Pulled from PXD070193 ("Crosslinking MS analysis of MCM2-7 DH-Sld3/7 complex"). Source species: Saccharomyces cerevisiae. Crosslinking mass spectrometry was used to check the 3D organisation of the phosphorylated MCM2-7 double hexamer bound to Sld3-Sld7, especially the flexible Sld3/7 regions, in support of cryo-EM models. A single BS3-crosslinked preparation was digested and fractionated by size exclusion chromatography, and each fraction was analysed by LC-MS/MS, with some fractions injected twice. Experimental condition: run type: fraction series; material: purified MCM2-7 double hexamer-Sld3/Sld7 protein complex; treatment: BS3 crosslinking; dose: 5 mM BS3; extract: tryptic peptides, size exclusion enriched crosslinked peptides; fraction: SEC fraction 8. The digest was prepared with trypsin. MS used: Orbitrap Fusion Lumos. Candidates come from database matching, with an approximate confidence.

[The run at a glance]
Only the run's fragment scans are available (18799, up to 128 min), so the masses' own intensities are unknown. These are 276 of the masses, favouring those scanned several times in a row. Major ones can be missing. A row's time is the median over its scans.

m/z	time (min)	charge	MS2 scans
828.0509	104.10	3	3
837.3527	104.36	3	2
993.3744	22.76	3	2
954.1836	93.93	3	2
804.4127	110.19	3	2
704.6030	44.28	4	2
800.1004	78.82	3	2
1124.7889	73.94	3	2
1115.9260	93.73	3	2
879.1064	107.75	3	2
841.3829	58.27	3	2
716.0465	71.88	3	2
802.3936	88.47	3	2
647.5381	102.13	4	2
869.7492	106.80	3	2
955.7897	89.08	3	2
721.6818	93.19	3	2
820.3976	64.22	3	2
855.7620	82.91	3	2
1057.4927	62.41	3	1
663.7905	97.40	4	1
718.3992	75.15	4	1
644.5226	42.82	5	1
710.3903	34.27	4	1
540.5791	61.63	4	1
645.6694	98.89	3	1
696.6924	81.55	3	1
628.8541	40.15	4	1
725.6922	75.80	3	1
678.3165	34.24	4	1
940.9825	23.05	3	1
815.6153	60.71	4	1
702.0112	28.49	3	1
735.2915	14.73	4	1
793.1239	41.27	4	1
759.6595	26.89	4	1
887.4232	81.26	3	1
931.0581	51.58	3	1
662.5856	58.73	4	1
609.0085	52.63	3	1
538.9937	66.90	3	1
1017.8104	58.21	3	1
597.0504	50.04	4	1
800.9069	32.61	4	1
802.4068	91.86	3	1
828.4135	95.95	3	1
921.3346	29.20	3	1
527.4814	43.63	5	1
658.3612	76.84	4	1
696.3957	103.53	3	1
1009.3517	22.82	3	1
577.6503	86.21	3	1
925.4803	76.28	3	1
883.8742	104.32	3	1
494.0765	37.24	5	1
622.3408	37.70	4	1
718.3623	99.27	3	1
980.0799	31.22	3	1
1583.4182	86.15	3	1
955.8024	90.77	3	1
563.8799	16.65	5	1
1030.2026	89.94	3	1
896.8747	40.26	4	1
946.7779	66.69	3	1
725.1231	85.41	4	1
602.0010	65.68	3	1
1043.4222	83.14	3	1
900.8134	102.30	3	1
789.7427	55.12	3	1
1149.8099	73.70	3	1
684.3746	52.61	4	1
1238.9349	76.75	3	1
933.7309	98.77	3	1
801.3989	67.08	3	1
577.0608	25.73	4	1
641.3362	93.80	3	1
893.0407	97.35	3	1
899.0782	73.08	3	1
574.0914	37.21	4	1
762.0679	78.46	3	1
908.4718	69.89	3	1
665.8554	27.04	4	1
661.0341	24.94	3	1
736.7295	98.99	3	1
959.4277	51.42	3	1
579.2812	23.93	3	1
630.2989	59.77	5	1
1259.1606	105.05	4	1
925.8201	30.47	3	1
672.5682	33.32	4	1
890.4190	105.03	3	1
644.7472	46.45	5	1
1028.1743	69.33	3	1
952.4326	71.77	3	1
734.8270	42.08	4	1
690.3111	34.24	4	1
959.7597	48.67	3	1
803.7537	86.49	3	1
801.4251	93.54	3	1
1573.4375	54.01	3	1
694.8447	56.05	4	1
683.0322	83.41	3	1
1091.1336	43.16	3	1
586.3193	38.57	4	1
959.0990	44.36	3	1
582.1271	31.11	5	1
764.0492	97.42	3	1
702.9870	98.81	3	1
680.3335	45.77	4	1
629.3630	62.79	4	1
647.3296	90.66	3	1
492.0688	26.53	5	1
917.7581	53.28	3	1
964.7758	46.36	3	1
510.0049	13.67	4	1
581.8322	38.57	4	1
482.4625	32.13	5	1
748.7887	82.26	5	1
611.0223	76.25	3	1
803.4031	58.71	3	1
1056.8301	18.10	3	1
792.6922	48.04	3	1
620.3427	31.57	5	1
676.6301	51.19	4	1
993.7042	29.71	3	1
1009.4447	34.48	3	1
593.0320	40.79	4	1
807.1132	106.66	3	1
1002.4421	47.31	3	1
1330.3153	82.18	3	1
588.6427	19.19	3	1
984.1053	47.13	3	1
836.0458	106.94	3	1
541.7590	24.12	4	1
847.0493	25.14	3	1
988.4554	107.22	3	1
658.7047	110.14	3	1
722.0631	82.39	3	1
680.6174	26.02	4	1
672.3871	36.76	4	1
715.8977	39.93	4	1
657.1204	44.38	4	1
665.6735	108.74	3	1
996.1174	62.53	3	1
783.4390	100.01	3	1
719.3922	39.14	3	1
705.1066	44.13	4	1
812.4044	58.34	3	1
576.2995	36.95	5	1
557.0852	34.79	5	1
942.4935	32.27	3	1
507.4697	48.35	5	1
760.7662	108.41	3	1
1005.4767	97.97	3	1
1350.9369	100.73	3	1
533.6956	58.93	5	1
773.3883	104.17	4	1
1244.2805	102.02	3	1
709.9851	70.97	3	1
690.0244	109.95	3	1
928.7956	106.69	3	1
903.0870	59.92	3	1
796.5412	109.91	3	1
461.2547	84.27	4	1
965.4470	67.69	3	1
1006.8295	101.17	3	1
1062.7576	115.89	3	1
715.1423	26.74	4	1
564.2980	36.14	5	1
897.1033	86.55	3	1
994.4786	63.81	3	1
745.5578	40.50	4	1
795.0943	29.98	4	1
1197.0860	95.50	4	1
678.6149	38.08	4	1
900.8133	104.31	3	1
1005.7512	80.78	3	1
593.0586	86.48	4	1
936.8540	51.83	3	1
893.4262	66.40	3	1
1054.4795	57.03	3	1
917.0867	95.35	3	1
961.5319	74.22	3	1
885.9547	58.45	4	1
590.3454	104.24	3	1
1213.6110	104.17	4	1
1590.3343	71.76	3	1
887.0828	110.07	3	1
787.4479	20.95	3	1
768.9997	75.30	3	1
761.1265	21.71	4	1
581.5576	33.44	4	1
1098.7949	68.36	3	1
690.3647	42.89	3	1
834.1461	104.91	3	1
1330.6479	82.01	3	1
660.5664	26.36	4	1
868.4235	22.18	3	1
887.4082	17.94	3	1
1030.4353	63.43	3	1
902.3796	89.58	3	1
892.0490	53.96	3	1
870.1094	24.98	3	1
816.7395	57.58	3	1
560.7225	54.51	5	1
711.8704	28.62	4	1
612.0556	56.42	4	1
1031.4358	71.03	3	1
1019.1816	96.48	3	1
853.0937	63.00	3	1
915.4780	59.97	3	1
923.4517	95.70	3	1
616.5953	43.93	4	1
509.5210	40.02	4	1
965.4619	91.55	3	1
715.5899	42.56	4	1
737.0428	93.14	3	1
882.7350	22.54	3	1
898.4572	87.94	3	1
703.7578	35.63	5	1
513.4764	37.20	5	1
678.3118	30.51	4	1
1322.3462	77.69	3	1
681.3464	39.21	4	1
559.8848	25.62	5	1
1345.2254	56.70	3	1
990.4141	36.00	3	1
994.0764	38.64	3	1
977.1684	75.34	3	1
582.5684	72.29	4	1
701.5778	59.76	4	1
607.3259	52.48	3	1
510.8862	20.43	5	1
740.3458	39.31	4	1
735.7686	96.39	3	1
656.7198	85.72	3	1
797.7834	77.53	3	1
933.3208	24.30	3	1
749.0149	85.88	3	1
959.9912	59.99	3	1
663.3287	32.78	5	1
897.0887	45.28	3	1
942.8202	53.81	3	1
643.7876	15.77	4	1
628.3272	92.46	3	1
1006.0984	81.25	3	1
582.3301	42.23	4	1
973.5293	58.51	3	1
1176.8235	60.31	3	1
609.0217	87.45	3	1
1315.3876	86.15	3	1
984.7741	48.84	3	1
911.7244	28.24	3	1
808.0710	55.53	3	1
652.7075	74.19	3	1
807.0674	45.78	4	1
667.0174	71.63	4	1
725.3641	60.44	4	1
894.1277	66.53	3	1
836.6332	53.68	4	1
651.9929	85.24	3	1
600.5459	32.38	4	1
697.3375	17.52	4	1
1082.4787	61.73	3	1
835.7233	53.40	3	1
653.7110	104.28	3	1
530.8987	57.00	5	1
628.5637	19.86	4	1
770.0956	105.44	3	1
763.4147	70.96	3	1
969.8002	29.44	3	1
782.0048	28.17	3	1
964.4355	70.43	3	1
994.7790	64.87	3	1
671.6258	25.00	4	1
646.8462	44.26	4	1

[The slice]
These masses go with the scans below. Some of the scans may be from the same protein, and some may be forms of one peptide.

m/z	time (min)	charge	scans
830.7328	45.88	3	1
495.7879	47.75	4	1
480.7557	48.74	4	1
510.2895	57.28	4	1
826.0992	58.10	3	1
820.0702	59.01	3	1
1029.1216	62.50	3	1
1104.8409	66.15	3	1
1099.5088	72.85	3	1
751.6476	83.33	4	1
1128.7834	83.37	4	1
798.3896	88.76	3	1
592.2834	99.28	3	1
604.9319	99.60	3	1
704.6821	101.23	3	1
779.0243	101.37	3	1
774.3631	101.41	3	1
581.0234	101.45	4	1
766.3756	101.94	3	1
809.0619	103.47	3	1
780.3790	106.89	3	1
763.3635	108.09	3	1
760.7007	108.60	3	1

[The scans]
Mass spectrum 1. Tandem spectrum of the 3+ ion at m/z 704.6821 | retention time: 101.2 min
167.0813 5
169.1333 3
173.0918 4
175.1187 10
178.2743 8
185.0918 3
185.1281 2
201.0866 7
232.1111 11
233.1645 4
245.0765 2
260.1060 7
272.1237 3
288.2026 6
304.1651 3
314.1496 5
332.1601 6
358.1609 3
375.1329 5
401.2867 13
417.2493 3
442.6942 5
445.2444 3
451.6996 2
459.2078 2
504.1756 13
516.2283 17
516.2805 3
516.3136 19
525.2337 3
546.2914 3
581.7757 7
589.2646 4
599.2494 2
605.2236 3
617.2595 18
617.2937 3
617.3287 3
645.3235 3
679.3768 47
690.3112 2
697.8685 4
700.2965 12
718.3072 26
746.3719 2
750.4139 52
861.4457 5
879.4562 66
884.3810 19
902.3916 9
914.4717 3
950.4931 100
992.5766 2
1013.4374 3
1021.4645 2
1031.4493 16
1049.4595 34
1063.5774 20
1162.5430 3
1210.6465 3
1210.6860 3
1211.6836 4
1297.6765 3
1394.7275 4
Identified fragments:
- y1+ +R, 175.1187
- y2+ +L, 288.2026
- y3+ +L, 401.2867
- y4+ +D, 516.3136
- y5+ +Y, 679.3768
- y6+ +A, 750.4139
- y7+ +E, 879.4562
- y8+ +A, 950.4931
- y9+ +I, 1063.5774
- y10+ +F, 1210.6465
- y11+ +S, 1297.6765
- y12+ +P, 1394.7275
- y12++, 697.8685
- b2+ +C(cam)V, 260.1060
- b3+ +D, 375.1329
- b4+ +E, 504.1756
- b5+ +I, 617.2595
- b6+ +T, 718.3072
- b8+ +PS, 902.3916
- b9+ +F, 1049.4595
- b10+ +I, 1162.5430
- y7-H2O+, 861.4457
- b5-H2O+, 599.2494
- b6-H2O+, 700.2965
- b8-H2O+, 884.3810
- b9-H2O+, 1031.4493
- a2+, 232.1111
- a5+, 589.2646
- a6+, 690.3112
- a9+, 1021.4645
- internal PS-H2O, 167.0813
- internal AE-CO, 173.0918
- internal PS, 185.0918
- internal IA, 185.1281
- internal AE, 201.0866
- internal DE, 245.0765
- internal AEA, 272.1237
- internal PSF-H2O, 314.1496
- internal PSF, 332.1601
- internal DEI, 358.1609
- internal PSFI, 445.2444
- internal DEIT, 459.2078
- internal PSFIA, 516.2805
- internal PSFIAE, 645.3235
Sequence: C(cam)VDEITPSFIAEAYDLLR - confident, 99%
From: DNA replication licensing factor MCM6 (MCM6, P53091)

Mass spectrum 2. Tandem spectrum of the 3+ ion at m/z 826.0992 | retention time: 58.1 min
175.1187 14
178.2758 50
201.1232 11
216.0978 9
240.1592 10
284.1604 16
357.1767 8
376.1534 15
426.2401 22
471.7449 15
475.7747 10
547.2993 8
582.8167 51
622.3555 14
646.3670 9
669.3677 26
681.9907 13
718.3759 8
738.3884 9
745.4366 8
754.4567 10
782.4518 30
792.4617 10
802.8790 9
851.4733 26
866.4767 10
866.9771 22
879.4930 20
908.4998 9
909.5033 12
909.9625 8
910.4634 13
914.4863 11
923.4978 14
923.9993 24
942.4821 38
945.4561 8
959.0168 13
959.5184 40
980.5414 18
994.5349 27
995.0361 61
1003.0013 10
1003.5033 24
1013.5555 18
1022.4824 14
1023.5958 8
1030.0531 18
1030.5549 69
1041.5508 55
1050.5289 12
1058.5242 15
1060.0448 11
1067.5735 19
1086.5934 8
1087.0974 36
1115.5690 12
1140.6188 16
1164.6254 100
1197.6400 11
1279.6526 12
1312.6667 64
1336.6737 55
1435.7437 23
Identified fragments:
- y5+, 622.3555
- y6+ +K(ac), 792.4617
- y7+ +S, 879.4930
- y8+ +T, 980.5414
- y9+ +S, 1067.5735
- y10+ +P, 1164.6254
- y10++, 582.8167
- y11+ +D, 1279.6526
- y12+ +G, 1336.6737
- y13+ +V, 1435.7437
- y13++, 718.3759
- b6+, 669.3677
- b7+ +I, 782.4518
- b8+ +C(cam), 942.4821
- b8++, 471.7449
- b9+ +V, 1041.5508
- b10+ +V, 1140.6188
- b11+ +G, 1197.6400
- b12+ +D, 1312.6667
- a7+, 754.4567
- a8+, 914.4863
- a9+, 1013.5555
- internal SQ, 216.0978
Sequence: LRGDINIC(cam)VVGDPSTSK(ac)SQFLK - probable, 90%
From: DNA replication licensing factor MCM6 (MCM6, P53091)

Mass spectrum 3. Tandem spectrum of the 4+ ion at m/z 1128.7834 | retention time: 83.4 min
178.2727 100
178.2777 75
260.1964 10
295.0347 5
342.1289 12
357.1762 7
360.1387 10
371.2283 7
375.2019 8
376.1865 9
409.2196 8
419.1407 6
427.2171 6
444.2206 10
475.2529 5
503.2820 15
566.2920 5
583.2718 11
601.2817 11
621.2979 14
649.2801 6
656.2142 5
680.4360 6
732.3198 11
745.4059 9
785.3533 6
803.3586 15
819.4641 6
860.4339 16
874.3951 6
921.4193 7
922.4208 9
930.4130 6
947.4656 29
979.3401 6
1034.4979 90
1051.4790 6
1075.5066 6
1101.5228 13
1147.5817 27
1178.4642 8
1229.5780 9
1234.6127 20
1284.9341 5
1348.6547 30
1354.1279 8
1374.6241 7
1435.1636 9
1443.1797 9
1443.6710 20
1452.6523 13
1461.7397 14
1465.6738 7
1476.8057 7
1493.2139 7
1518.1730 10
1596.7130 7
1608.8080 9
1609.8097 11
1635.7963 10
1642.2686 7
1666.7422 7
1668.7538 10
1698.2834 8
Identified fragments:
- y2+ +LK, 260.1964
- y4+ +NE, 503.2820
- y6+ +EI, 745.4059
- y7+ +D, 860.4339
- y8+ +S, 947.4656
- y9+ +S, 1034.4979
- y10+ +L, 1147.5817
- y11+ +S, 1234.6127
- y12+ +N, 1348.6547
- y13+ +L, 1461.7397
- y14+ +F, 1608.8080
- y24++, 1443.1797
- y28++, 1642.2686
- b3+ +ETE, 360.1387
- b5+ +LQ, 601.2817
- b6+ +M, 732.3198
- b7+ +A, 803.3586
- b8+ +A, 874.3951
- b10+ +NL, 1101.5228
- b11+ +Q, 1229.5780
- b25++, 1452.6523
- y3-H2O+, 371.2283
- b3-H2O+, 342.1289
- b5-H2O+, 583.2718
- b7-H2O+, 785.3533
- internal QEV, 357.1762
- internal FLN, 375.2019
- internal EVF, 376.1865
- internal SSDE, 419.1407
- y24++ isotope, 1443.6710
- y14+ isotope, 1609.8097
Sequence: ETELQMAANLQANNVYQDNERDQEVFLNSLSSDEINELK - confident, 99%
From: DNA replication licensing factor MCM6 (MCM6, P53091)

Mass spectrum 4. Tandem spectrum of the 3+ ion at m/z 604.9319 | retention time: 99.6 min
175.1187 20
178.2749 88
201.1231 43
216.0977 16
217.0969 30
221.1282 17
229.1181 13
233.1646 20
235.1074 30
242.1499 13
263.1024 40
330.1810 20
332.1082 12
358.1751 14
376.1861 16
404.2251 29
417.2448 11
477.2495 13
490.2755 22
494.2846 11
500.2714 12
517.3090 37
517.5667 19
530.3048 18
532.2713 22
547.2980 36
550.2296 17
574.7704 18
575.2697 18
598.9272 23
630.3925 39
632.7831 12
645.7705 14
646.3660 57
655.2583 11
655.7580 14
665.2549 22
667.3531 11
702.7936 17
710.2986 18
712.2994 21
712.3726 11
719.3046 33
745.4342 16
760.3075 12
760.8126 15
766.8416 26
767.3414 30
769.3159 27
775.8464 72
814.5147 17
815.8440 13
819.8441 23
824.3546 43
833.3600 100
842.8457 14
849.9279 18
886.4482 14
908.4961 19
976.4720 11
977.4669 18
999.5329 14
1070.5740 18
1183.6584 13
Identified fragments:
- y4+, 550.2296
- y5+ +D, 665.2549
- y10++, 645.7705
- y11++ +F, 719.3046
- y12++ +L, 775.8464
- y12+++, 517.5667
- y13++ +D, 833.3600
- b2+ +FD, 263.1024
- b3+ +L, 376.1861
- y11-H2O++, 710.2986
- y12-H2O++, 766.8416
- y13-H2O++, 824.3546
- b3-H2O+, 358.1751
- a2+, 235.1074
- prec-H2O+++, 598.9272
- y12-H2O++ isotope, 767.3414
Sequence: FDLFFVILDDC(cam)NEK and a calcium ion in place of two protons (+37.947 Da), position not fixed by the fragments - possible, 40%
From: DNA replication licensing factor MCM6 (MCM6, P53091), if the peptide is right

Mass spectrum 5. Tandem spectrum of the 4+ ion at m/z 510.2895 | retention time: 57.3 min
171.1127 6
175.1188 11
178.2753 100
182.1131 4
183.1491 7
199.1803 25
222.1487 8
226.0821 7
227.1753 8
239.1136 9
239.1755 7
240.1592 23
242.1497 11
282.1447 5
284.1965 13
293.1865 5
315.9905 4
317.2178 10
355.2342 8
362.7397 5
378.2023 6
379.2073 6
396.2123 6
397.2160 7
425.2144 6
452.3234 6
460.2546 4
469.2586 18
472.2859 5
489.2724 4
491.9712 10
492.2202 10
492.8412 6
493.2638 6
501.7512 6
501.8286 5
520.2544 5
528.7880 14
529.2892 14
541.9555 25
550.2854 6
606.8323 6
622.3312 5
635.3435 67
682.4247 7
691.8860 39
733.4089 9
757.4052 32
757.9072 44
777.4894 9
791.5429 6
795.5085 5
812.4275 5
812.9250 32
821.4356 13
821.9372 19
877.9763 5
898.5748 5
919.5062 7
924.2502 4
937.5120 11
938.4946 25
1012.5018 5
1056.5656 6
Identified fragments:
- y3+ +GIK, 317.2178
- y7+, 733.4089
- y8+ +K(cm), 919.5062
- y8++, 460.2546
- y9+ +H, 1056.5656
- y9++, 528.7880
- y11++ +GV, 606.8323
- y12++ +G, 635.3435
- y13++ +L, 691.8860
- y14++ +M, 757.4052
- y15++ +Q, 821.4356
- y16++ +L, 877.9763
- b2+ +GI, 171.1127
- b3+ +L, 284.1965
- y15-H2O++, 812.4275
- y15-NH3++, 812.9250
- b18-H2O++, 937.5120
- internal LLQ, 355.2342
- y9++ isotope, 529.2892
- y14++ isotope, 757.9072
- y15++ isotope, 821.9372
Sequence: GILLQMLGGVHK(cm)STVEGIK - likely, 75%
From: DNA replication licensing factor MCM6 (MCM6, P53091), if the peptide is right

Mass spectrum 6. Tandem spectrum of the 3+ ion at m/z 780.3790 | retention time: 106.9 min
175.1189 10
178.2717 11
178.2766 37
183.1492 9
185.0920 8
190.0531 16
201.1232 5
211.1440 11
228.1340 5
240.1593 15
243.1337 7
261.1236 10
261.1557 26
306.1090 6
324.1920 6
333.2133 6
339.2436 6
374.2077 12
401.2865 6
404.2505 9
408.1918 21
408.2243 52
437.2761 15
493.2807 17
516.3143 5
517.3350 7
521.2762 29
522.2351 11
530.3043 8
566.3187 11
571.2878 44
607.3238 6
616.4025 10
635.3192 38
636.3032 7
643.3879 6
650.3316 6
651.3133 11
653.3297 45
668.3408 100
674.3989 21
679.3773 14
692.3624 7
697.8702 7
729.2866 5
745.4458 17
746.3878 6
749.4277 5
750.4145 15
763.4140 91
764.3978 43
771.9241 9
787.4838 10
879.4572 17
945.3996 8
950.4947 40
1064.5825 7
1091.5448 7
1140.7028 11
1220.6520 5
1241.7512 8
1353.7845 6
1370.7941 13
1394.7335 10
Identified fragments:
- y1+ +R, 175.1189
- y3+ +LL, 401.2865
- y4+ +D, 516.3143
- y5+ +Y, 679.3773
- y6+ +A, 750.4145
- y7+ +E, 879.4572
- y8+ +A, 950.4947
- y12+, 1394.7335
- y12++, 697.8702
- b8+, 945.3996
Sequence: (ac)-ANC(cam)VDEITPSFIAEAYDLLR - unlikely, 30%
From: DNA replication licensing factor MCM6 (MCM6, P53091), if the peptide is right

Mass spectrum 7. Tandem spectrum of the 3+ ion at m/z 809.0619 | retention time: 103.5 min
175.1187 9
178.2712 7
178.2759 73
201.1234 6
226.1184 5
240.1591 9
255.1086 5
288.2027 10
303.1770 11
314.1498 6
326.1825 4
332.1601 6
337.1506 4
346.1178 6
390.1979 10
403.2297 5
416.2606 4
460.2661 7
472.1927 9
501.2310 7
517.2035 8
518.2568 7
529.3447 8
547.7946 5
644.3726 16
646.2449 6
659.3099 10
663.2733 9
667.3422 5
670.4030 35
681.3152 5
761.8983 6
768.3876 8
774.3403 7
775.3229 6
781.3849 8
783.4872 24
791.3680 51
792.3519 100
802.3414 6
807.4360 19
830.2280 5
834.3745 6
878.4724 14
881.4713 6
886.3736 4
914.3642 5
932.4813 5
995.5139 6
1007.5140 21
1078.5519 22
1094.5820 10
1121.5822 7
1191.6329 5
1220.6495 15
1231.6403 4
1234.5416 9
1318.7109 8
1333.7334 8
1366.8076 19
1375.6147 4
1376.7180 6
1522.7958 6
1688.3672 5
Identified fragments:
- y2+ +RQ, 303.1770
- y3+ +L, 416.2606
- y4+ +L, 529.3447
- y5+ +D, 644.3726
- y6+ +Y, 807.4360
- y7+ +A, 878.4724
- y8+ +E, 1007.5140
- y9+ +A, 1078.5519
- y10+ +I, 1191.6329
- y13+ +PSF, 1522.7958
- y13++, 761.8983
- b3+ +ANC(cam), 346.1178
- b7+, 802.3414
- b11+, 1234.5416
- a7+, 774.3403
- internal PSF-H2O, 314.1498
- internal PSF, 332.1601
Sequence: ANC(cam)VDEITPSFIAEAYDLLRQ - confident, 99%
From: DNA replication licensing factor MCM6 (MCM6, P53091)

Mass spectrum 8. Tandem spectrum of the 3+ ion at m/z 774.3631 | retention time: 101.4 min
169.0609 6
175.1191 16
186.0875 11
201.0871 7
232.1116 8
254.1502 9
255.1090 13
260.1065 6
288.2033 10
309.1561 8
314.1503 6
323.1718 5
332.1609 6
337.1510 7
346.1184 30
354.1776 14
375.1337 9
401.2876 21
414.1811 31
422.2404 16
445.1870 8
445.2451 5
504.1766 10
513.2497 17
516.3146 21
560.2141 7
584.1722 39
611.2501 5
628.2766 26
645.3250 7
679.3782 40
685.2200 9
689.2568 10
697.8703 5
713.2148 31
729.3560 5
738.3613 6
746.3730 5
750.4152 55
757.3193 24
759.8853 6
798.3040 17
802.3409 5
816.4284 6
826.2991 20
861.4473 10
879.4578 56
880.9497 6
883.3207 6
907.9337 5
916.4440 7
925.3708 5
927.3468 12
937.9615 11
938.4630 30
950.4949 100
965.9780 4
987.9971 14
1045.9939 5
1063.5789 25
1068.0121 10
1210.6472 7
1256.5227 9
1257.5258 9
Against scan 1, this peptide measures about 209.04 Da heavier. The peaks in common include that scan's y4+, y5+, y6+, y7+, y8+, y9+, y10+ and y12++. Moved by the same mass: scan 1's b3+ to 584.1722 (b5+ here), b4+ to 713.2148 (b6+ here), b5+ to 826.2991 (b7+ here), b6+ to 927.3468 (b8+ here).
Identified fragments:
- y1+ +R, 175.1191
- y2+ +L, 288.2033
- y3+ +L, 401.2876
- y4+ +D, 516.3146
- y5+ +Y, 679.3782
- y6+ +A, 750.4152
- y7+ +E, 879.4578
- y8+ +A, 950.4949
- y9+ +I, 1063.5789
- y10+ +F, 1210.6472
- y12++ +PS, 697.8703
- b2+ +AN, 186.0875
- b3+ +C(cam), 346.1184
- b4+ +V, 445.1870
- b5+ +D(al), 584.1722
- b6+ +E, 713.2148
- b7+ +I, 826.2991
- b8+ +T, 927.3468
- y7-H2O+, 861.4473
- b2-NH3+, 169.0609
- a6+, 685.2200
- a7+, 798.3040
- internal AE, 201.0871
- internal C(cam)V-CO, 232.1116
- internal C(cam)V, 260.1065
- internal PSF-H2O, 314.1503
- internal PSF, 332.1609
- internal PSFI, 445.2451
- internal PSFIAE, 645.3250
Sequence: ANC(cam)VDEITPSFIAEAYDLLR plus an aluminium ion in place of three protons (+23.958 Da), site not determined - probable, 90%
From: DNA replication licensing factor MCM6 (MCM6, P53091)

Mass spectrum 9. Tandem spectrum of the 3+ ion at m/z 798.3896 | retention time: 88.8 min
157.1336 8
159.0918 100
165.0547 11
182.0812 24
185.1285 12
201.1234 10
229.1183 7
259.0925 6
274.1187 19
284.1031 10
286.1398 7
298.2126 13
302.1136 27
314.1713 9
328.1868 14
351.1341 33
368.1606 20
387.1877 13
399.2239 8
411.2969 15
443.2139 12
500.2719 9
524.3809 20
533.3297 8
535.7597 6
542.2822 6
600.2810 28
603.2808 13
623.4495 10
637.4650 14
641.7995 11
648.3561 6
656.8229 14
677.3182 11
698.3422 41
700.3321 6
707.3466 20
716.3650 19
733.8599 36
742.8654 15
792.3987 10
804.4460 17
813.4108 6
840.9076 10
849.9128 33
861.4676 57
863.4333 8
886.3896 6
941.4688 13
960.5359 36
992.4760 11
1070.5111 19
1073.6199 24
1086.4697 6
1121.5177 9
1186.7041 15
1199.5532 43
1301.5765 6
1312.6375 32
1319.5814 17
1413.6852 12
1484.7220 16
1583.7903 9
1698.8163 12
Identified fragments:
- y1+ +Y, 182.0812
- y2+ +W, 368.1606
- b2+ +IA, 185.1285
- b3+ +E, 314.1713
- b7+, 813.4108
- b9+ +GA, 941.4688
- b10+ +E, 1070.5111
- b10++, 535.7597
- b11+ +E, 1199.5532
- b11++, 600.2810
- b12+ +L, 1312.6375
- b12++, 656.8229
- b13+ +T, 1413.6852
- b13++, 707.3466
- b14+ +A, 1484.7220
- b14++, 742.8654
- b15+ +V, 1583.7903
- b15++, 792.3987
- b16+ +D, 1698.8163
- b16++, 849.9128
- b13-H2O++, 698.3422
- b14-H2O++, 733.8599
- b16-H2O++, 840.9076
- a2+, 157.1336
- internal EV-CO, 201.1234
- internal EV, 229.1183
- internal EE, 259.0925
- internal DW-CO, 274.1187
- internal AVD, 286.1398
- internal DW, 302.1136
- internal VDI, 328.1868
- internal TAVD, 387.1877
- internal AVDI, 399.2239
- internal AEEL, 443.2139
- imm W, 159.0918
Sequence: IAEVDREGAEELTAVDIVDWY - confident, 99%
From: DNA replication licensing factor MCM6 (MCM6, P53091)

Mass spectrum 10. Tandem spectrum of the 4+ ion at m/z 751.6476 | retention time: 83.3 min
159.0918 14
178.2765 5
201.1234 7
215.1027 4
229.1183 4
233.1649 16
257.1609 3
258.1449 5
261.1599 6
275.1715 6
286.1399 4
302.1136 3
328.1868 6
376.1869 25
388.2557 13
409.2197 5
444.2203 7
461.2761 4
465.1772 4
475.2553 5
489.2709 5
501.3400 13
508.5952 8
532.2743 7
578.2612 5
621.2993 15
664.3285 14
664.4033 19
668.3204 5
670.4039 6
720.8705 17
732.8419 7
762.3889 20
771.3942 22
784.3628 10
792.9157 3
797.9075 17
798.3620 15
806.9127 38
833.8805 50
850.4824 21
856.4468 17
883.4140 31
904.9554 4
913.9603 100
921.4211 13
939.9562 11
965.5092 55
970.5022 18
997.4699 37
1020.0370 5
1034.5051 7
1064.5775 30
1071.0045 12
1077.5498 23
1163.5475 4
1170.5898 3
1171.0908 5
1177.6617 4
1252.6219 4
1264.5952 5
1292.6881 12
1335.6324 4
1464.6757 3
Identified fragments:
- y2+ +QK, 275.1715
- y3+ +L, 388.2557
- y4+ +L, 501.3400
- y5+ +Y, 664.4033
- y6+ +W, 850.4824
- y7+ +D, 965.5092
- y8+ +V, 1064.5775
- y9+ +I, 1177.6617
- y10+ +D, 1292.6881
- b12++, 664.3285
- b13++ +L, 720.8705
- b14++ +T, 771.3942
- b15++ +A, 806.9127
- b16++ +V, 856.4468
- b17++ +D, 913.9603
- b18++ +I, 970.5022
- b19++ +V, 1020.0370
- b20++ +D, 1077.5498
- b21++ +W, 1170.5898
- y2-H2O+, 257.1609
- y2-NH3+, 258.1449
- b14-H2O++, 762.3889
- b15-H2O++, 797.9075
- b17-H2O++, 904.9554
- internal EV-CO, 201.1234
- internal VD, 215.1027
- internal EV, 229.1183
- internal AVD, 286.1399
- internal DW, 302.1136
- internal VDI, 328.1868
- internal DWY, 465.1772
- internal DWYL, 578.2612
- imm W, 159.0918
- b21++ isotope, 1171.0908
Sequence: KIAEVDREGAEELTAVDIVDWYLLQK - confident, 99%
From: DNA replication licensing factor MCM6 (MCM6, P53091)
Looks chimeric with: IFDLVAMEATELHYPDYAR (3+), giving b2+ 261.1599, b3+ 376.1869, y3+ 409.2197, b4+ 489.2709, y5+ 621.2993, y6+ 784.3628, y7+ 921.4211, y8+ 1034.5051, y9+ 1163.5475, y10+ 1264.5952, y11+ 1335.6324, y12+ 1464.6757

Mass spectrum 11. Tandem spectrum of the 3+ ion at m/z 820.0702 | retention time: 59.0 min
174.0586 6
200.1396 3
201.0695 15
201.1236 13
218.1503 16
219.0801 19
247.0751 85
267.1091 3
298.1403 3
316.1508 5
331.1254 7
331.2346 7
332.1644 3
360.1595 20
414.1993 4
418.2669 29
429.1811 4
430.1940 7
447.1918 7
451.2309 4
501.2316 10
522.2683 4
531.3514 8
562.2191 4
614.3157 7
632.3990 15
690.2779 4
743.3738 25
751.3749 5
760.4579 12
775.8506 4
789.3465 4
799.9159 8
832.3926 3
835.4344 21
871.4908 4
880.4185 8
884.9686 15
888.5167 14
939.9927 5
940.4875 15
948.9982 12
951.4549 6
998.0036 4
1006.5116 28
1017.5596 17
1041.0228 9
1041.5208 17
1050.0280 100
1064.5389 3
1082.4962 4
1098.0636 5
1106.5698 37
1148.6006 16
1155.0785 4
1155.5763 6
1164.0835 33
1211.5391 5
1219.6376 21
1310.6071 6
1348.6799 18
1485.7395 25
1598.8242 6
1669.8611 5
Identified fragments:
- y2+ +AK, 218.1503
- y3+ +I, 331.2346
- y4+ +S, 418.2669
- y5+ +I, 531.3514
- y6+ +T, 632.3990
- y7+ +Q, 760.4579
- y8+ +Q, 888.5167
- y9+ +E, 1017.5596
- y10+ +M, 1148.6006
- y11+ +A, 1219.6376
- y12+ +E, 1348.6799
- y13+ +H, 1485.7395
- y13++, 743.3738
- y14+ +I, 1598.8242
- y14++, 799.9159
- y15+ +A, 1669.8611
- y15++, 835.4344
- y16++ +V, 884.9686
- y17++ +Q, 948.9982
- y18++ +D, 1006.5116
- y19++ +S, 1050.0280
- y20++ +I, 1106.5698
- y21++ +D, 1164.0835
- b2+ +MD, 247.0751
- b3+ +I, 360.1595
- b4+ +S, 447.1918
- b5+ +D, 562.2191
- b6+ +Q, 690.2779
- b7+ +V, 789.3465
- b12+, 1310.6071
- y2-H2O+, 200.1396
- y2-NH3+, 201.1236
- y8-NH3+, 871.4908
- y17-H2O++, 939.9927
- y17-NH3++, 940.4875
- y18-NH3++, 998.0036
- y19-H2O++, 1041.0228
- y19-NH3++, 1041.5208
- y20-NH3++, 1098.0636
- y21-H2O++, 1155.0785
- y21-NH3++, 1155.5763
- b4-H2O+, 429.1811
- a2+, 219.0801
- a3+, 332.1644
- internal HE, 267.1091
- internal DIS-H2O, 298.1403
- internal DIS, 316.1508
- internal SDQ, 331.1254
- internal DQVA, 414.1993
- internal SDQV, 430.1940
- internal AIHE, 451.2309
Sequence: MDISDQVAIHEAMEQQTISIAK - confident, 99%
From: DNA replication licensing factor MCM6 (MCM6, P53091)

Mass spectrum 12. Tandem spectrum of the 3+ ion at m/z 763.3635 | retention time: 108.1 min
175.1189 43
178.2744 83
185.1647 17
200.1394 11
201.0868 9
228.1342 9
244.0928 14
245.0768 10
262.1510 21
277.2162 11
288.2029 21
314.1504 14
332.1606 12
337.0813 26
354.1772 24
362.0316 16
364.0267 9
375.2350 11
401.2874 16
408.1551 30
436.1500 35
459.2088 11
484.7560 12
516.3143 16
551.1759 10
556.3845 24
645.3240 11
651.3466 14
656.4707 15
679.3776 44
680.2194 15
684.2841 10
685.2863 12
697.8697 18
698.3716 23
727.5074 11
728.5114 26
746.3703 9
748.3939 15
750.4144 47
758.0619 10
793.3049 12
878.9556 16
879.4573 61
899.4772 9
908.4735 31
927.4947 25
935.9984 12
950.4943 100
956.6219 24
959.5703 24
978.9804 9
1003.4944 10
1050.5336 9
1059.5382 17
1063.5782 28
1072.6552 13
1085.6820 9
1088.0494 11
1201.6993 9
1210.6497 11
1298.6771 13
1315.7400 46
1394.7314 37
Against scan 8, the neutral mass is about 33.00 Da lighter. Recurring here: scan 8's y4+, y5+, y6+, y7+, y8+, y9+, y10+ and y12++. Shifted by that mass: that scan's b5+ to 551.1759, b6+ to 680.2194, b7+ to 793.3049.
Identified fragments:
- y1+ +R, 175.1189
- y2+ +L, 288.2029
- y3+ +L, 401.2874
- y4+ +D, 516.3143
- y5+ +Y, 679.3776
- y6+ +A, 750.4144
- y7+ +E, 879.4573
- y8+ +A, 950.4943
- y9+ +I, 1063.5782
- y10+ +F, 1210.6497
- y12+ +PS, 1394.7314
- y12++, 697.8697
- y13++ +T, 748.3939
- b3+ +ANC(triox), 337.0813
- b4+ +V, 436.1500
- b5+ +D, 551.1759
- b6+ +E, 680.2194
- b7+ +I, 793.3049
- a4+, 408.1551
- internal AE, 201.0868
- internal DE, 245.0768
- internal PSF-H2O, 314.1504
- internal PSF, 332.1606
- internal DEIT, 459.2088
- internal PSFIAE, 645.3240
- y12++ isotope, 698.3716
Sequence: ANC(triox)VDEITPSFIAEAYDLLR - probable, 85%
From: DNA replication licensing factor MCM6 (MCM6, P53091)

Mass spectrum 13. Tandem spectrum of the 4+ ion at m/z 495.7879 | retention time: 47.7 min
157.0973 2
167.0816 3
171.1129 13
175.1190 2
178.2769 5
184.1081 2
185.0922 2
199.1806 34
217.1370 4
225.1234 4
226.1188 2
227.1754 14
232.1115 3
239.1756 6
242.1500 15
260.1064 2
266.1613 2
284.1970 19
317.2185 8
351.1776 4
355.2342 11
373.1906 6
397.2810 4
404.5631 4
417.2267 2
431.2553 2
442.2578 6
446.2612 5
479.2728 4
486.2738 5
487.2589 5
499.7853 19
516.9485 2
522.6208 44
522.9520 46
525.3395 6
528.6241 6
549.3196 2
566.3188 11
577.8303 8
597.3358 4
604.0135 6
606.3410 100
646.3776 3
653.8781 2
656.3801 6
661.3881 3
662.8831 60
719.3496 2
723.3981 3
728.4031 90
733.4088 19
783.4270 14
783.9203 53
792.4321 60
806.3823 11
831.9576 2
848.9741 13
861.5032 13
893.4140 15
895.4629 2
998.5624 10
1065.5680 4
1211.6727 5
Identified fragments:
- y3+ +GIK, 317.2185
- y4+ +E, 446.2612
- y6+ +TV, 646.3776
- y7+ +S, 733.4088
- y8+ +K, 861.5032
- y8++, 431.2553
- y9+ +H, 998.5624
- y9++, 499.7853
- y10++ +V, 549.3196
- y11++ +G, 577.8303
- y12+ +G, 1211.6727
- y12++, 606.3410
- y12+++, 404.5631
- y13++ +L, 662.8831
- y13+++, 442.2578
- y14++ +M, 728.4031
- y15++ +Q, 792.4321
- y15+++, 528.6241
- y16++ +L, 848.9741
- y16+++, 566.3188
- y17+++ +L, 604.0135
- b2+ +GI, 171.1129
- b3+ +L, 284.1970
- b4+ +L, 397.2810
- b5+ +Q, 525.3395
- b6+ +M, 656.3801
- b14+++, 479.2728
- y12-H2O++, 597.3358
- y13-H2O++, 653.8781
- y15-H2O++, 783.4270
- y15-NH3++, 783.9203
- internal GV, 157.0973
- internal IL-CO, 199.1806
- internal IL, 227.1754
- internal QM-CO, 232.1115
- internal LQ, 242.1500
- internal QM, 260.1064
- internal HK, 266.1613
- internal GGVH, 351.1776
- internal LLQ, 355.2342
- internal LQM, 373.1906
- internal LLQM, 486.2738
Sequence: GILLQMLGGVHKSTVEGIK - confident, 99%
From: DNA replication licensing factor MCM6 (MCM6, P53091)

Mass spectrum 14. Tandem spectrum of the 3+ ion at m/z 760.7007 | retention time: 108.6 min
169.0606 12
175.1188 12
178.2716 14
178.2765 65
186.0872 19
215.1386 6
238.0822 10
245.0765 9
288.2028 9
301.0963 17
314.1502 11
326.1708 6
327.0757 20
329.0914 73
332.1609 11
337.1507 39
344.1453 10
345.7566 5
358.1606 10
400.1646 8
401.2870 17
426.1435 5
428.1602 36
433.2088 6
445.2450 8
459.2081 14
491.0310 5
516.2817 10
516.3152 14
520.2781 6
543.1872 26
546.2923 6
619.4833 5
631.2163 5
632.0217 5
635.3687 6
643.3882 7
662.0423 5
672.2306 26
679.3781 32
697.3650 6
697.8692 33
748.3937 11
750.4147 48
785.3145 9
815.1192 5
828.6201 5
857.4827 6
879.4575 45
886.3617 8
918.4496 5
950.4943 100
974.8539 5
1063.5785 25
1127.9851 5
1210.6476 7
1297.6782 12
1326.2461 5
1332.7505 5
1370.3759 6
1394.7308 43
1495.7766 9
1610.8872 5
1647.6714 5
Compared with scan 12, the neutral mass is about 7.99 Da lighter. Shared peaks include that scan's y6+, y7+, y8+, y9+, y10+, y12+, y12++ and y13++. Moved by the same mass: that scan's b3+ to 329.0914, b4+ to 428.1602, b5+ to 543.1872, b6+ to 672.2306, b7+ to 785.3145.
Identified fragments:
- y1+ +R, 175.1188
- y2+ +L, 288.2028
- y3+ +L, 401.2870
- y4+ +D, 516.3152
- y5+ +Y, 679.3781
- y6+ +A, 750.4147
- y7+ +E, 879.4575
- y8+ +A, 950.4943
- y9+ +I, 1063.5785
- y10+ +F, 1210.6476
- y11+ +S, 1297.6782
- y12+ +P, 1394.7308
- y12++, 697.8692
- y13+ +T, 1495.7766
- y13++, 748.3937
- b2+ +AN(-nh3), 169.0606
- b3+ +C(cam), 329.0914
- b4+ +V, 428.1602
- b5+ +D, 543.1872
- b6+ +E, 672.2306
- b7+ +I, 785.3145
- b8+ +T, 886.3617
- y16-NH3++, 918.4496
- a3+, 301.0963
- a4+, 400.1646
- internal IT, 215.1386
- internal DE, 245.0765
- internal PSF-H2O, 314.1502
- internal PSF, 332.1609
- internal VDE, 344.1453
- internal DEI, 358.1606
- internal TPSF, 433.2088
- internal PSFI, 445.2450
- internal DEIT, 459.2081
- internal PSFIA, 516.2817
Sequence: AN(-nh3)C(cam)VDEITPSFIAEAYDLLR - likely, 70%
From: DNA replication licensing factor MCM6 (MCM6, P53091), if the peptide is right

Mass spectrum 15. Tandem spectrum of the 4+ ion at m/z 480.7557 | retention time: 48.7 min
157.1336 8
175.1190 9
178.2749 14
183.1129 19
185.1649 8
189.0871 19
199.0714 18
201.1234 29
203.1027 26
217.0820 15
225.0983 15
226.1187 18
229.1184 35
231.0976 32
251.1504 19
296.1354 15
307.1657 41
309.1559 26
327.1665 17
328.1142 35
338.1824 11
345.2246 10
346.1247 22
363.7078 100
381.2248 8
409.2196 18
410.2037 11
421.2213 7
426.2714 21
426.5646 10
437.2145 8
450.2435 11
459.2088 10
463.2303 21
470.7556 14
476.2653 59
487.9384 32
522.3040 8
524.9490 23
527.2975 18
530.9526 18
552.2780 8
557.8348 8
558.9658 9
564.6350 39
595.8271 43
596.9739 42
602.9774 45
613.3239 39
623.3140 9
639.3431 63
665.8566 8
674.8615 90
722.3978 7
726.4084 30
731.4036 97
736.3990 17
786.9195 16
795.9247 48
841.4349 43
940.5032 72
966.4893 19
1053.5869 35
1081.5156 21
Identified fragments:
- y1+ +R, 175.1190
- y2+ +K(ac), 345.2246
- y3+ +M, 476.2653
- y4+ +H, 613.3239
- y4++, 307.1657
- y5+ +L, 726.4084
- y5++, 363.7078
- y6+ +D, 841.4349
- y6++, 421.2213
- y7+ +V, 940.5032
- y7++, 470.7556
- y8+ +I, 1053.5869
- y8++, 527.2975
- y9++ +H, 595.8271
- y10++ +S, 639.3431
- y10+++, 426.5646
- y11++ +A, 674.8615
- y11+++, 450.2435
- y12++ +L, 731.4036
- y12+++, 487.9384
- y13++ +E, 795.9247
- y13+++, 530.9526
- y14+++ +T, 564.6350
- y15+++ +D, 602.9774
- b2+ +ID, 229.1184
- b4+ +TE, 459.2088
- y11-H2O++, 665.8566
- y12-H2O++, 722.3978
- y13-H2O++, 786.9195
- a2+, 201.1234
- internal DT-CO, 189.0871
- internal DT-H2O, 199.0714
- internal TE-CO, 203.1027
- internal DT, 217.0820
- internal SH, 225.0983
- internal TE, 231.0976
- internal HI, 251.1504
- internal ASH, 296.1354
- internal DTE-H2O, 328.1142
- internal SHI, 338.1824
- internal DTE, 346.1247
- internal LASH, 409.2196
Sequence: IDTELASHIVDLHMK(ac)R - probable, 90%
From: DNA replication licensing factor MCM6 (MCM6, P53091)

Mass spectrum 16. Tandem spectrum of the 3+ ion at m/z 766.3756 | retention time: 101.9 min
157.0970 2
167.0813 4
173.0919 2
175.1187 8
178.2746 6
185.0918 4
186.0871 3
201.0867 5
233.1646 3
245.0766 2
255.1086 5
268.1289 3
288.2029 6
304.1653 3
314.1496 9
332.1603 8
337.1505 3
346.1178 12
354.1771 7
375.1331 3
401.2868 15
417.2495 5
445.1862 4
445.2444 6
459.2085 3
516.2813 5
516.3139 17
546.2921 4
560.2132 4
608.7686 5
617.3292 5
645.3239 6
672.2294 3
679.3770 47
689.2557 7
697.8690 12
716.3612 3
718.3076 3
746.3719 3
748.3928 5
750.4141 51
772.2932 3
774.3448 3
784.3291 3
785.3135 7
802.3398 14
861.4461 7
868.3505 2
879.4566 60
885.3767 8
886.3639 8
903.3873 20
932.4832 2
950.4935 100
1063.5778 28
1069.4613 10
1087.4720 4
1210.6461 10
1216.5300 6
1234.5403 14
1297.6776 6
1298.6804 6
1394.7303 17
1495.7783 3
Relative to scan 12, this peptide measures about 9.04 Da heavier. The peaks in common include scan 12's y6+, y7+, y8+, y9+, y10+, y12+, y12++ and y13++. Shifted by that mass: scan 12's b3+ to 346.1178, b4+ to 445.1862, b5+ to 560.2132, b6+ to 689.2557, b7+ to 802.3398.
Identified fragments:
- y1+ +R, 175.1187
- y2+ +L, 288.2029
- y3+ +L, 401.2868
- y4+ +D, 516.3139
- y5+ +Y, 679.3770
- y6+ +A, 750.4141
- y7+ +E, 879.4566
- y8+ +A, 950.4935
- y9+ +I, 1063.5778
- y10+ +F, 1210.6461
- y11+ +S, 1297.6776
- y12+ +P, 1394.7303
- y12++, 697.8690
- y13+ +T, 1495.7783
- y13++, 748.3928
- b2+ +AN, 186.0871
- b3+ +C(cam), 346.1178
- b4+ +V, 445.1862
- b5+ +D, 560.2132
- b6+ +E, 689.2557
- b7+ +I, 802.3398
- b8+ +T, 903.3873
- b10+ +PS, 1087.4720
- b11+ +F, 1234.5403
- y7-H2O+, 861.4461
- y8-H2O+, 932.4832
- b6-NH3+, 672.2294
- b7-H2O+, 784.3291
- b7-NH3+, 785.3135
- b8-H2O+, 885.3767
- b8-NH3+, 886.3639
- b10-H2O+, 1069.4613
- b11-H2O+, 1216.5300
- a7+, 774.3448
- internal PS-CO, 157.0970
- internal PS-H2O, 167.0813
- internal AE-CO, 173.0919
- internal PS, 185.0918
- internal AE, 201.0867
- internal DE, 245.0766
- internal PSF-H2O, 314.1496
- internal PSF, 332.1603
- internal C(cam)VD, 375.1331
- internal PSFI, 445.2444
- internal DEIT, 459.2085
- internal PSFIA, 516.2813
- internal PSFIAE, 645.3239
- y11+ isotope, 1298.6804
Sequence: ANC(cam)VDEITPSFIAEAYDLLR - confident, 99%
From: DNA replication licensing factor MCM6 (MCM6, P53091)

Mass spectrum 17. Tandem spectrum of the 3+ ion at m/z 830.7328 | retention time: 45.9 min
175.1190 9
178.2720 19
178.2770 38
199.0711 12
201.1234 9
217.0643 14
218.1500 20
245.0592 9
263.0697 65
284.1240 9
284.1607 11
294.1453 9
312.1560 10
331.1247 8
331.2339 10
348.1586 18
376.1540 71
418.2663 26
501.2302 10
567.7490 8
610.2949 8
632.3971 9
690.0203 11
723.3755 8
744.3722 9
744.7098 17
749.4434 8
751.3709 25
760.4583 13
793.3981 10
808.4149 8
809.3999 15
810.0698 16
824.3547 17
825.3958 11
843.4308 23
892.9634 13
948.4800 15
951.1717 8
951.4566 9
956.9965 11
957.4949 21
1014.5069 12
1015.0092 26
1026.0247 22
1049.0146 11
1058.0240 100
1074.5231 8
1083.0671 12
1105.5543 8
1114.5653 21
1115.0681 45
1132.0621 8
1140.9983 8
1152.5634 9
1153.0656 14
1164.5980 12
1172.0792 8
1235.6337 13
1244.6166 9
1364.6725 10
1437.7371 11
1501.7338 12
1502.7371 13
Against scan 11, the neutral mass is about 31.99 Da heavier. Shared peaks include that scan's y2+, y3+, y4+, y6+ and y7+.
Identified fragments:
- y2+ +AK, 218.1500
- y3+ +I, 331.2339
- y4+ +S, 418.2663
- y6+ +TI, 632.3971
- y7+ +Q, 760.4583
- y10+ +M(ox)EQ, 1164.5980
- y11+ +A, 1235.6337
- y12+ +E, 1364.6725
- y13+ +H, 1501.7338
- y13++, 751.3709
- y15++ +AI, 843.4308
- y16++ +V, 892.9634
- y17++ +Q, 956.9965
- y18++ +D, 1014.5069
- y19++ +S, 1058.0240
- y20++ +I, 1114.5653
- y21++ +D, 1172.0792
- b2+ +M(ox)D, 263.0697
- b3+ +I, 376.1540
- y2-NH3+, 201.1234
- y13-CH4SO+, 1437.7371
- y17-NH3++, 948.4800
- y19-CH4SO++, 1026.0247
- y19-H2O++, 1049.0146
- y20-H2O++, 1105.5543
- b2-CH4SO+, 199.0711
- b2-H2O+, 245.0592
- b3-CH4SO+, 312.1560
- a3+, 348.1586
- prec-CH4SO+++, 809.3999
- internal SDQ, 331.1247
- y17++ isotope, 957.4949
- y18++ isotope, 1015.0092
- y20++ isotope, 1115.0681
- y13+ isotope, 1502.7371
Sequence: M(ox)DISDQVAIHEAM(ox)EQQTISIAK - confident, 99%
From: DNA replication licensing factor MCM6 (MCM6, P53091)

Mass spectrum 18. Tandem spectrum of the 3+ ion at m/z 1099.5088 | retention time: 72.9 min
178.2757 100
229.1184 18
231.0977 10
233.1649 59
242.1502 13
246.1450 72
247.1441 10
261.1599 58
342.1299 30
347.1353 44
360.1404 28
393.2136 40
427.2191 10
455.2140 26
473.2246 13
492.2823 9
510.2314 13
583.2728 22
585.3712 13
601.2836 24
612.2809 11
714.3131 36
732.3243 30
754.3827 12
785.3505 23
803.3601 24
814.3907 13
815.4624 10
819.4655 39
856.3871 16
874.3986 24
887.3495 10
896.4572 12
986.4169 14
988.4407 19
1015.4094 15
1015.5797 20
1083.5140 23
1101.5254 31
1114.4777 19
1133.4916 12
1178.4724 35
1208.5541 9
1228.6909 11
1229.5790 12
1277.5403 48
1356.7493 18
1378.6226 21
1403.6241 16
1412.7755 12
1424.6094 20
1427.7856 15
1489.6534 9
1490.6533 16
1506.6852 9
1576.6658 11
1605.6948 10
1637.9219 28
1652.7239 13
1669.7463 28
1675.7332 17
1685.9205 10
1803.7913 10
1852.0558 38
Relative to scan 3, this peptide measures about 1215.60 Da lighter. Recurring here: scan 3's b3+, b5+, b6+, b7+, b8+, b10+ and b11+. Moved by the same mass: scan 3's y13+ to 246.1450 (y2+ here), y14+ to 393.2136 (y3+ here).
Identified fragments:
- y2+ +LN, 246.1450
- y3+ +F, 393.2136
- y4+ +V, 492.2823
- y11+, 1378.6226
- y12+ +Q, 1506.6852
- y13+ +Y, 1669.7463
- b2+ +ET, 231.0977
- b3+ +E, 360.1404
- b4+ +L, 473.2246
- b5+ +Q, 601.2836
- b6+ +M, 732.3243
- b7+ +A, 803.3601
- b8+ +A, 874.3986
- b9+ +N, 988.4407
- b10+ +L, 1101.5254
- b11+ +Q, 1229.5790
- y2-NH3+, 229.1184
- y12-NH3+, 1489.6534
- y13-NH3+, 1652.7239
- b3-H2O+, 342.1299
- b4-H2O+, 455.2140
- b5-H2O+, 583.2728
- b6-H2O+, 714.3131
- b7-H2O+, 785.3505
- b8-H2O+, 856.3871
- b10-H2O+, 1083.5140
- b21-NH3++, 1208.5541
- internal FL-CO, 233.1649
- internal LQ, 242.1502
- internal VF, 247.1441
- internal FL, 261.1599
- y12-NH3+ isotope, 1490.6533
Sequence: ETELQMAANLQANNVYQDNERDQEVFLN - confident, 99%
From: DNA replication licensing factor MCM6 (MCM6, P53091)

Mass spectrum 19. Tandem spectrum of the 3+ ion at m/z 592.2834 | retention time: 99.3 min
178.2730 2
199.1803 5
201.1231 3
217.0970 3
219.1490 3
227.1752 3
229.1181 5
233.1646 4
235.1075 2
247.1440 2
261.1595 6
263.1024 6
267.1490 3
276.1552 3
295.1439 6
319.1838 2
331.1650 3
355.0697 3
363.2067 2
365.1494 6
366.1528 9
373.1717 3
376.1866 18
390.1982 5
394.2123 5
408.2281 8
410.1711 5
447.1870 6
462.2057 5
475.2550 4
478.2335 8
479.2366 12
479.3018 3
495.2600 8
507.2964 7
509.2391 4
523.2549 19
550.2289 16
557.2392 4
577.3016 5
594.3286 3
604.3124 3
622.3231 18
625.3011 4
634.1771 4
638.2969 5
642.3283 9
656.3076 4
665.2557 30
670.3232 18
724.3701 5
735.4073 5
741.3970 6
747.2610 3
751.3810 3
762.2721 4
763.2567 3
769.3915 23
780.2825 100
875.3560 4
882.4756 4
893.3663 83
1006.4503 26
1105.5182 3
Identified fragments:
- y2+ +EK, 276.1552
- y3+ +N, 390.1982
- y4+ +C(cam), 550.2289
- y5+ +D, 665.2557
- y6+ +D, 780.2825
- y7+ +L, 893.3663
- y7++, 447.1870
- y8+ +I, 1006.4503
- y9+ +V, 1105.5182
- b2+ +FD, 263.1024
- b3+ +L, 376.1866
- b4+ +F, 523.2549
- b5+ +F, 670.3232
- b6+ +V, 769.3915
- b7+ +I, 882.4756
- y3-NH3+, 373.1717
- y6-H2O+, 762.2721
- y6-NH3+, 763.2567
- y7-H2O+, 875.3560
- b6-H2O+, 751.3810
- a2+, 235.1075
- a4+, 495.2600
- a5+, 642.3283
- a6+, 741.3970
- internal IL-CO, 199.1803
- internal DL-CO, 201.1231
- internal FV-CO, 219.1490
- internal IL, 227.1752
- internal DL, 229.1181
- internal LF-CO, 233.1646
- internal FV, 247.1440
- internal LF, 261.1595
- internal FF-CO, 267.1490
- internal FF, 295.1439
- internal FFV, 394.2123
- internal LFF, 408.2281
- internal LFFV, 507.2964
Sequence: FDLFFVILDDC(cam)NEK - confident, 99%
From: DNA replication licensing factor MCM6 (MCM6, P53091)

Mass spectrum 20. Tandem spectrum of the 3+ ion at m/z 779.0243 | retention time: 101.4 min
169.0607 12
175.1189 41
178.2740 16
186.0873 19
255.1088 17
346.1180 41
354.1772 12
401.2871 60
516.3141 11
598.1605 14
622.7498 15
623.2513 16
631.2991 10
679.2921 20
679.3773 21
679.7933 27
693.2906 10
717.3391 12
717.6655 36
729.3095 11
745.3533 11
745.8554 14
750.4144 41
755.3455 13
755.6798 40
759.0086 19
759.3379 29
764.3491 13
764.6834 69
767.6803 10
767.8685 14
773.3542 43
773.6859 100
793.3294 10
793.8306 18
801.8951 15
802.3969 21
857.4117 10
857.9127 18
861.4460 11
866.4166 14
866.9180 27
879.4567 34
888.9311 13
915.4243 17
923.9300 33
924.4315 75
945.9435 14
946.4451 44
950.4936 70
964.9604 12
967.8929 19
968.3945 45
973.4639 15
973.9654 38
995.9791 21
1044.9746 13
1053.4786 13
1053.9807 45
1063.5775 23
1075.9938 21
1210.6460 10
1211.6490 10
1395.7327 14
Relative to scan 16, the neutral mass is about 37.95 Da heavier. Shared peaks include scan 16's y3+, y4+, y5+, y6+, y7+, y8+, y9+ and y10+.
Identified fragments:
- y1+ +R, 175.1189
- y3+ +LL, 401.2871
- y4+ +D, 516.3141
- y5+ +Y, 679.3773
- y6+ +A, 750.4144
- y7+ +E, 879.4567
- y8+ +A, 950.4936
- y9+ +I, 1063.5775
- y10+ +F, 1210.6460
- y16++, 945.9435
- y19+++ +NC(cam)V, 755.3455
- b2+ +AN, 186.0873
- b3+ +C(cam), 346.1180
- y7-H2O+, 861.4460
- b2-NH3+, 169.0607
- prec-NH3+++, 773.3542
- prec-NH3+++ isotope, 773.6859
- y10+ isotope, 1211.6490
Sequence: ANC(cam)VDEITPSFIAEAYDLLR and a calcium ion in place of two protons (+37.947 Da), position not fixed by the fragments - probable, 90%
From: DNA replication licensing factor MCM6 (MCM6, P53091)

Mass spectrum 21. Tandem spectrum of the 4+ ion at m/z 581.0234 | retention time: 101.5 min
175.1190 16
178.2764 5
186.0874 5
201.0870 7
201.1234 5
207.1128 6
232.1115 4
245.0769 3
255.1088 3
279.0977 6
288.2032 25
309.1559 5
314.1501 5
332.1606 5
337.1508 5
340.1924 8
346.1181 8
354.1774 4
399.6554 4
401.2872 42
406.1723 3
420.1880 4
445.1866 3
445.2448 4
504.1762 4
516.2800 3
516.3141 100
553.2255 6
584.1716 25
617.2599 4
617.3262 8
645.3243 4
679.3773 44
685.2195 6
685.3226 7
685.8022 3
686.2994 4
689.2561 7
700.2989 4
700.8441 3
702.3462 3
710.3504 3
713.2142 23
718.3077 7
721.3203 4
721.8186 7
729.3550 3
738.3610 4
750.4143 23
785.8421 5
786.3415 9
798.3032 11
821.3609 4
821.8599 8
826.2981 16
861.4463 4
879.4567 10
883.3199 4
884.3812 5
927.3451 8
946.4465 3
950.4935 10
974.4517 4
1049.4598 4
Same neutral mass as scan 8, in a different charge state and at about the same time. Recurring here: that scan's y1+, y2+, y3+, y4+, y5+, y6+, y7+ and y8+.
Identified fragments:
- y1+ +R, 175.1190
- y2+ +L, 288.2032
- y3+ +L, 401.2872
- y4+ +D, 516.3141
- y5+ +Y, 679.3773
- y5++, 340.1924
- y6+ +A, 750.4143
- y7+ +E, 879.4567
- y8+ +A, 950.4935
- b2+ +AN, 186.0874
- b3+ +C(cam), 346.1181
- b4+ +V, 445.1866
- b5+ +D(al), 584.1716
- b6+ +E, 713.2142
- b7+ +I, 826.2981
- b8+ +T, 927.3451
- y7-H2O+, 861.4463
- a6+, 685.2195
- a7+, 798.3032
- internal AE, 201.0870
- internal YD, 279.0977
- internal PSF-H2O, 314.1501
- internal PSF, 332.1606
- internal PSFI, 445.2448
- internal PSFIA, 516.2800
- internal PSFIAE, 645.3243
Sequence: ANC(cam)VDEITPSFIAEAYDLLR with an aluminium ion in place of three protons (+23.958 Da); the site is not settled - probable, 90%
From: DNA replication licensing factor MCM6 (MCM6, P53091)

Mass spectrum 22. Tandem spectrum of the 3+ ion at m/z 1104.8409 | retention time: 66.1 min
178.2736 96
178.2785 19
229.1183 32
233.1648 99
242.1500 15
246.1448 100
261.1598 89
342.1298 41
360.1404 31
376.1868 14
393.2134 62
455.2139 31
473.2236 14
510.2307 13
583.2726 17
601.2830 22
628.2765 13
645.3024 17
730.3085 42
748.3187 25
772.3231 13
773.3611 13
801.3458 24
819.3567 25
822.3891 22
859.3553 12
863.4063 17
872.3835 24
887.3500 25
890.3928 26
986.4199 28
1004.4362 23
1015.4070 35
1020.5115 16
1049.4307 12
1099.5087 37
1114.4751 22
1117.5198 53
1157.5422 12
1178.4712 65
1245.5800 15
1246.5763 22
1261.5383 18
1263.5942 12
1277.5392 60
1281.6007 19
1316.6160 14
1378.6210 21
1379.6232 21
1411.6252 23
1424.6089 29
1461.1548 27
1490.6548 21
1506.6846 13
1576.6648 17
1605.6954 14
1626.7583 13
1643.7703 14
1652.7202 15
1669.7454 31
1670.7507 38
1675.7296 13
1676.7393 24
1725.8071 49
Against scan 18, the neutral mass is about 16.00 Da heavier. Recurring here: scan 18's b3+, b4+, b5+, y2+, y3+, y11+, y12+ and y13+. Shifted by that mass: scan 18's b6+ to 748.3187, b7+ to 819.3567, b8+ to 890.3928, b9+ to 1004.4362, b10+ to 1117.5198.
Identified fragments:
- y2+ +LN, 246.1448
- y3+ +F, 393.2134
- y8+, 1020.5115
- y10+ +NE, 1263.5942
- y11+ +D, 1378.6210
- y12+ +Q, 1506.6846
- y13+ +Y, 1669.7454
- b3+ +ETE, 360.1404
- b4+ +L, 473.2236
- b5+ +Q, 601.2830
- b6+ +M(ox), 748.3187
- b7+ +A, 819.3567
- b8+ +A, 890.3928
- b9+ +N, 1004.4362
- b10+ +L, 1117.5198
- b11+ +Q, 1245.5800
- b12+ +A, 1316.6160
- b15+ +NNV, 1643.7703
- y2-NH3+, 229.1183
- y3-NH3+, 376.1868
- y10-NH3+, 1246.5763
- y13-NH3+, 1652.7202
- b3-H2O+, 342.1298
- b4-H2O+, 455.2139
- b5-H2O+, 583.2726
- b6-H2O+, 730.3085
- b7-H2O+, 801.3458
- b8-H2O+, 872.3835
- b9-H2O+, 986.4199
- b10-H2O+, 1099.5087
- internal FL-CO, 233.1648
- internal LQ, 242.1500
- internal FL, 261.1598
- y11+ isotope, 1379.6232
- y13+ isotope, 1670.7507
Sequence: ETELQM(ox)AANLQANNVYQDNERDQEVFLN - confident, 99%
From: DNA replication licensing factor MCM6 (MCM6, P53091)

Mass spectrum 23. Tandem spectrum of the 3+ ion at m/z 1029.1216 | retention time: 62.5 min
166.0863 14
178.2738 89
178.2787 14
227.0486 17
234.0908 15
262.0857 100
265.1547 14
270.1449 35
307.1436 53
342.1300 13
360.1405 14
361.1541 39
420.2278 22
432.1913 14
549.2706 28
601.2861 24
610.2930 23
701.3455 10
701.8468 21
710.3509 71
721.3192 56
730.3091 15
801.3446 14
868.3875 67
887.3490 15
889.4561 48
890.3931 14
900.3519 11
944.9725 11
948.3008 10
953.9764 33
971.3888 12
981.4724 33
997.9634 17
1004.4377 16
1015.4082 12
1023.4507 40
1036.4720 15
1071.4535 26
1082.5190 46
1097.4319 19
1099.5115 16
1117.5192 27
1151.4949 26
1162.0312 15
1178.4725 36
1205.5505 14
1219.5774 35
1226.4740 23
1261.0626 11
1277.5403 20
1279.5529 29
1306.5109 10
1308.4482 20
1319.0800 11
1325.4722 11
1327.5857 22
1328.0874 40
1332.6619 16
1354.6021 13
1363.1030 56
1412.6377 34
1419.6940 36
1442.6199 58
Compared with scan 22, the neutral mass is about 227.16 Da lighter. The peaks in common include scan 22's b3+, b5+, b8+, b9+ and b10+. Moved by the same mass: scan 22's y12+ to 1279.5529 (y10+ here).
Identified fragments:
- y1+ +F, 166.0863
- y2+ +V, 265.1547
- y8+, 1036.4720
- y9+ +D, 1151.4949
- y10+ +Q, 1279.5529
- y11+ +Y, 1442.6199
- b3+ +ETE, 360.1405
- b5+ +LQ, 601.2861
- b8+ +M(ox)AA, 890.3931
- b9+ +N, 1004.4377
- b10+ +L, 1117.5192
- b3-H2O+, 342.1300
- b6-H2O+, 730.3091
- b7-H2O+, 801.3446
- b10-H2O+, 1099.5115
- b13-H2O+, 1412.6377
- prec-NH3+++, 1023.4507
Sequence: ETELQM(ox)AANLQANNVYQDNERDQEVF - probable, 90%
From: DNA replication licensing factor MCM6 (MCM6, P53091)

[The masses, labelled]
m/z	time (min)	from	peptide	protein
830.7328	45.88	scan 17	M(ox)DISDQVAIHEAM(ox)EQQTISIAK	MCM6
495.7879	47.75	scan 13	GILLQMLGGVHKSTVEGIK	MCM6
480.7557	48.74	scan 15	IDTELASHIVDLHMK(ac)R	MCM6
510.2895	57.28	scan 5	GILLQMLGGVHK(cm)STVEGIK (uncertain)	MCM6, if the peptide is right
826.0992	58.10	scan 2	LRGDINIC(cam)VVGDPSTSK(ac)SQFLK	MCM6
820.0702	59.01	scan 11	MDISDQVAIHEAMEQQTISIAK	MCM6
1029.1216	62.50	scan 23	ETELQM(ox)AANLQANNVYQDNERDQEVF	MCM6
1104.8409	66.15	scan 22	ETELQM(ox)AANLQANNVYQDNERDQEVFLN	MCM6
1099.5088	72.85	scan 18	ETELQMAANLQANNVYQDNERDQEVFLN	MCM6
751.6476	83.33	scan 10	KIAEVDREGAEELTAVDIVDWYLLQK	MCM6
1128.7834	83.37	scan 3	ETELQMAANLQANNVYQDNERDQEVFLNSLSSDEINELK	MCM6
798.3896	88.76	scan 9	IAEVDREGAEELTAVDIVDWY	MCM6
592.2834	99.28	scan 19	FDLFFVILDDC(cam)NEK	MCM6
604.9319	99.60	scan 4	FDLFFVILDDC(cam)NEK plus a calcium ion in place of two protons (+37.947 Da), site not determined (only a guess)	MCM6, if the peptide is right
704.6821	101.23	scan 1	C(cam)VDEITPSFIAEAYDLLR	MCM6
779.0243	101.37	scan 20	ANC(cam)VDEITPSFIAEAYDLLR with a calcium ion in place of two protons (+37.947 Da); the site is not settled	MCM6
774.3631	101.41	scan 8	ANC(cam)VDEITPSFIAEAYDLLR with an aluminium ion in place of three protons (+23.958 Da) (unlocalised)	MCM6
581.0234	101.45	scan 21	ANC(cam)VDEITPSFIAEAYDLLR with an aluminium ion in place of three protons (+23.958 Da) (unlocalised)	MCM6
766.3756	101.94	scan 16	ANC(cam)VDEITPSFIAEAYDLLR	MCM6
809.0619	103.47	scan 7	ANC(cam)VDEITPSFIAEAYDLLRQ	MCM6
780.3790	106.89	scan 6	(ac)-ANC(cam)VDEITPSFIAEAYDLLR (only a guess)	MCM6, if the peptide is right
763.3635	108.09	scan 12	ANC(triox)VDEITPSFIAEAYDLLR	MCM6
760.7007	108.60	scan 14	AN(-nh3)C(cam)VDEITPSFIAEAYDLLR (uncertain)	MCM6, if the peptide is right

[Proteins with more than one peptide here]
- Scans 1, 2, 3, 7, 8, 9, 10, 11, 12, 13, 15, 16, 17, 18, 19, 20, 21, 22 and 23: 13 peptides of DNA replication licensing factor MCM6 (MCM6, P53091). These scans cover residues 479-517, 546-586, 644-665, 709-738, 813-833 and 919-944 of its 1017 residues. Scans 4, 5, 6 and 14 may belong here too.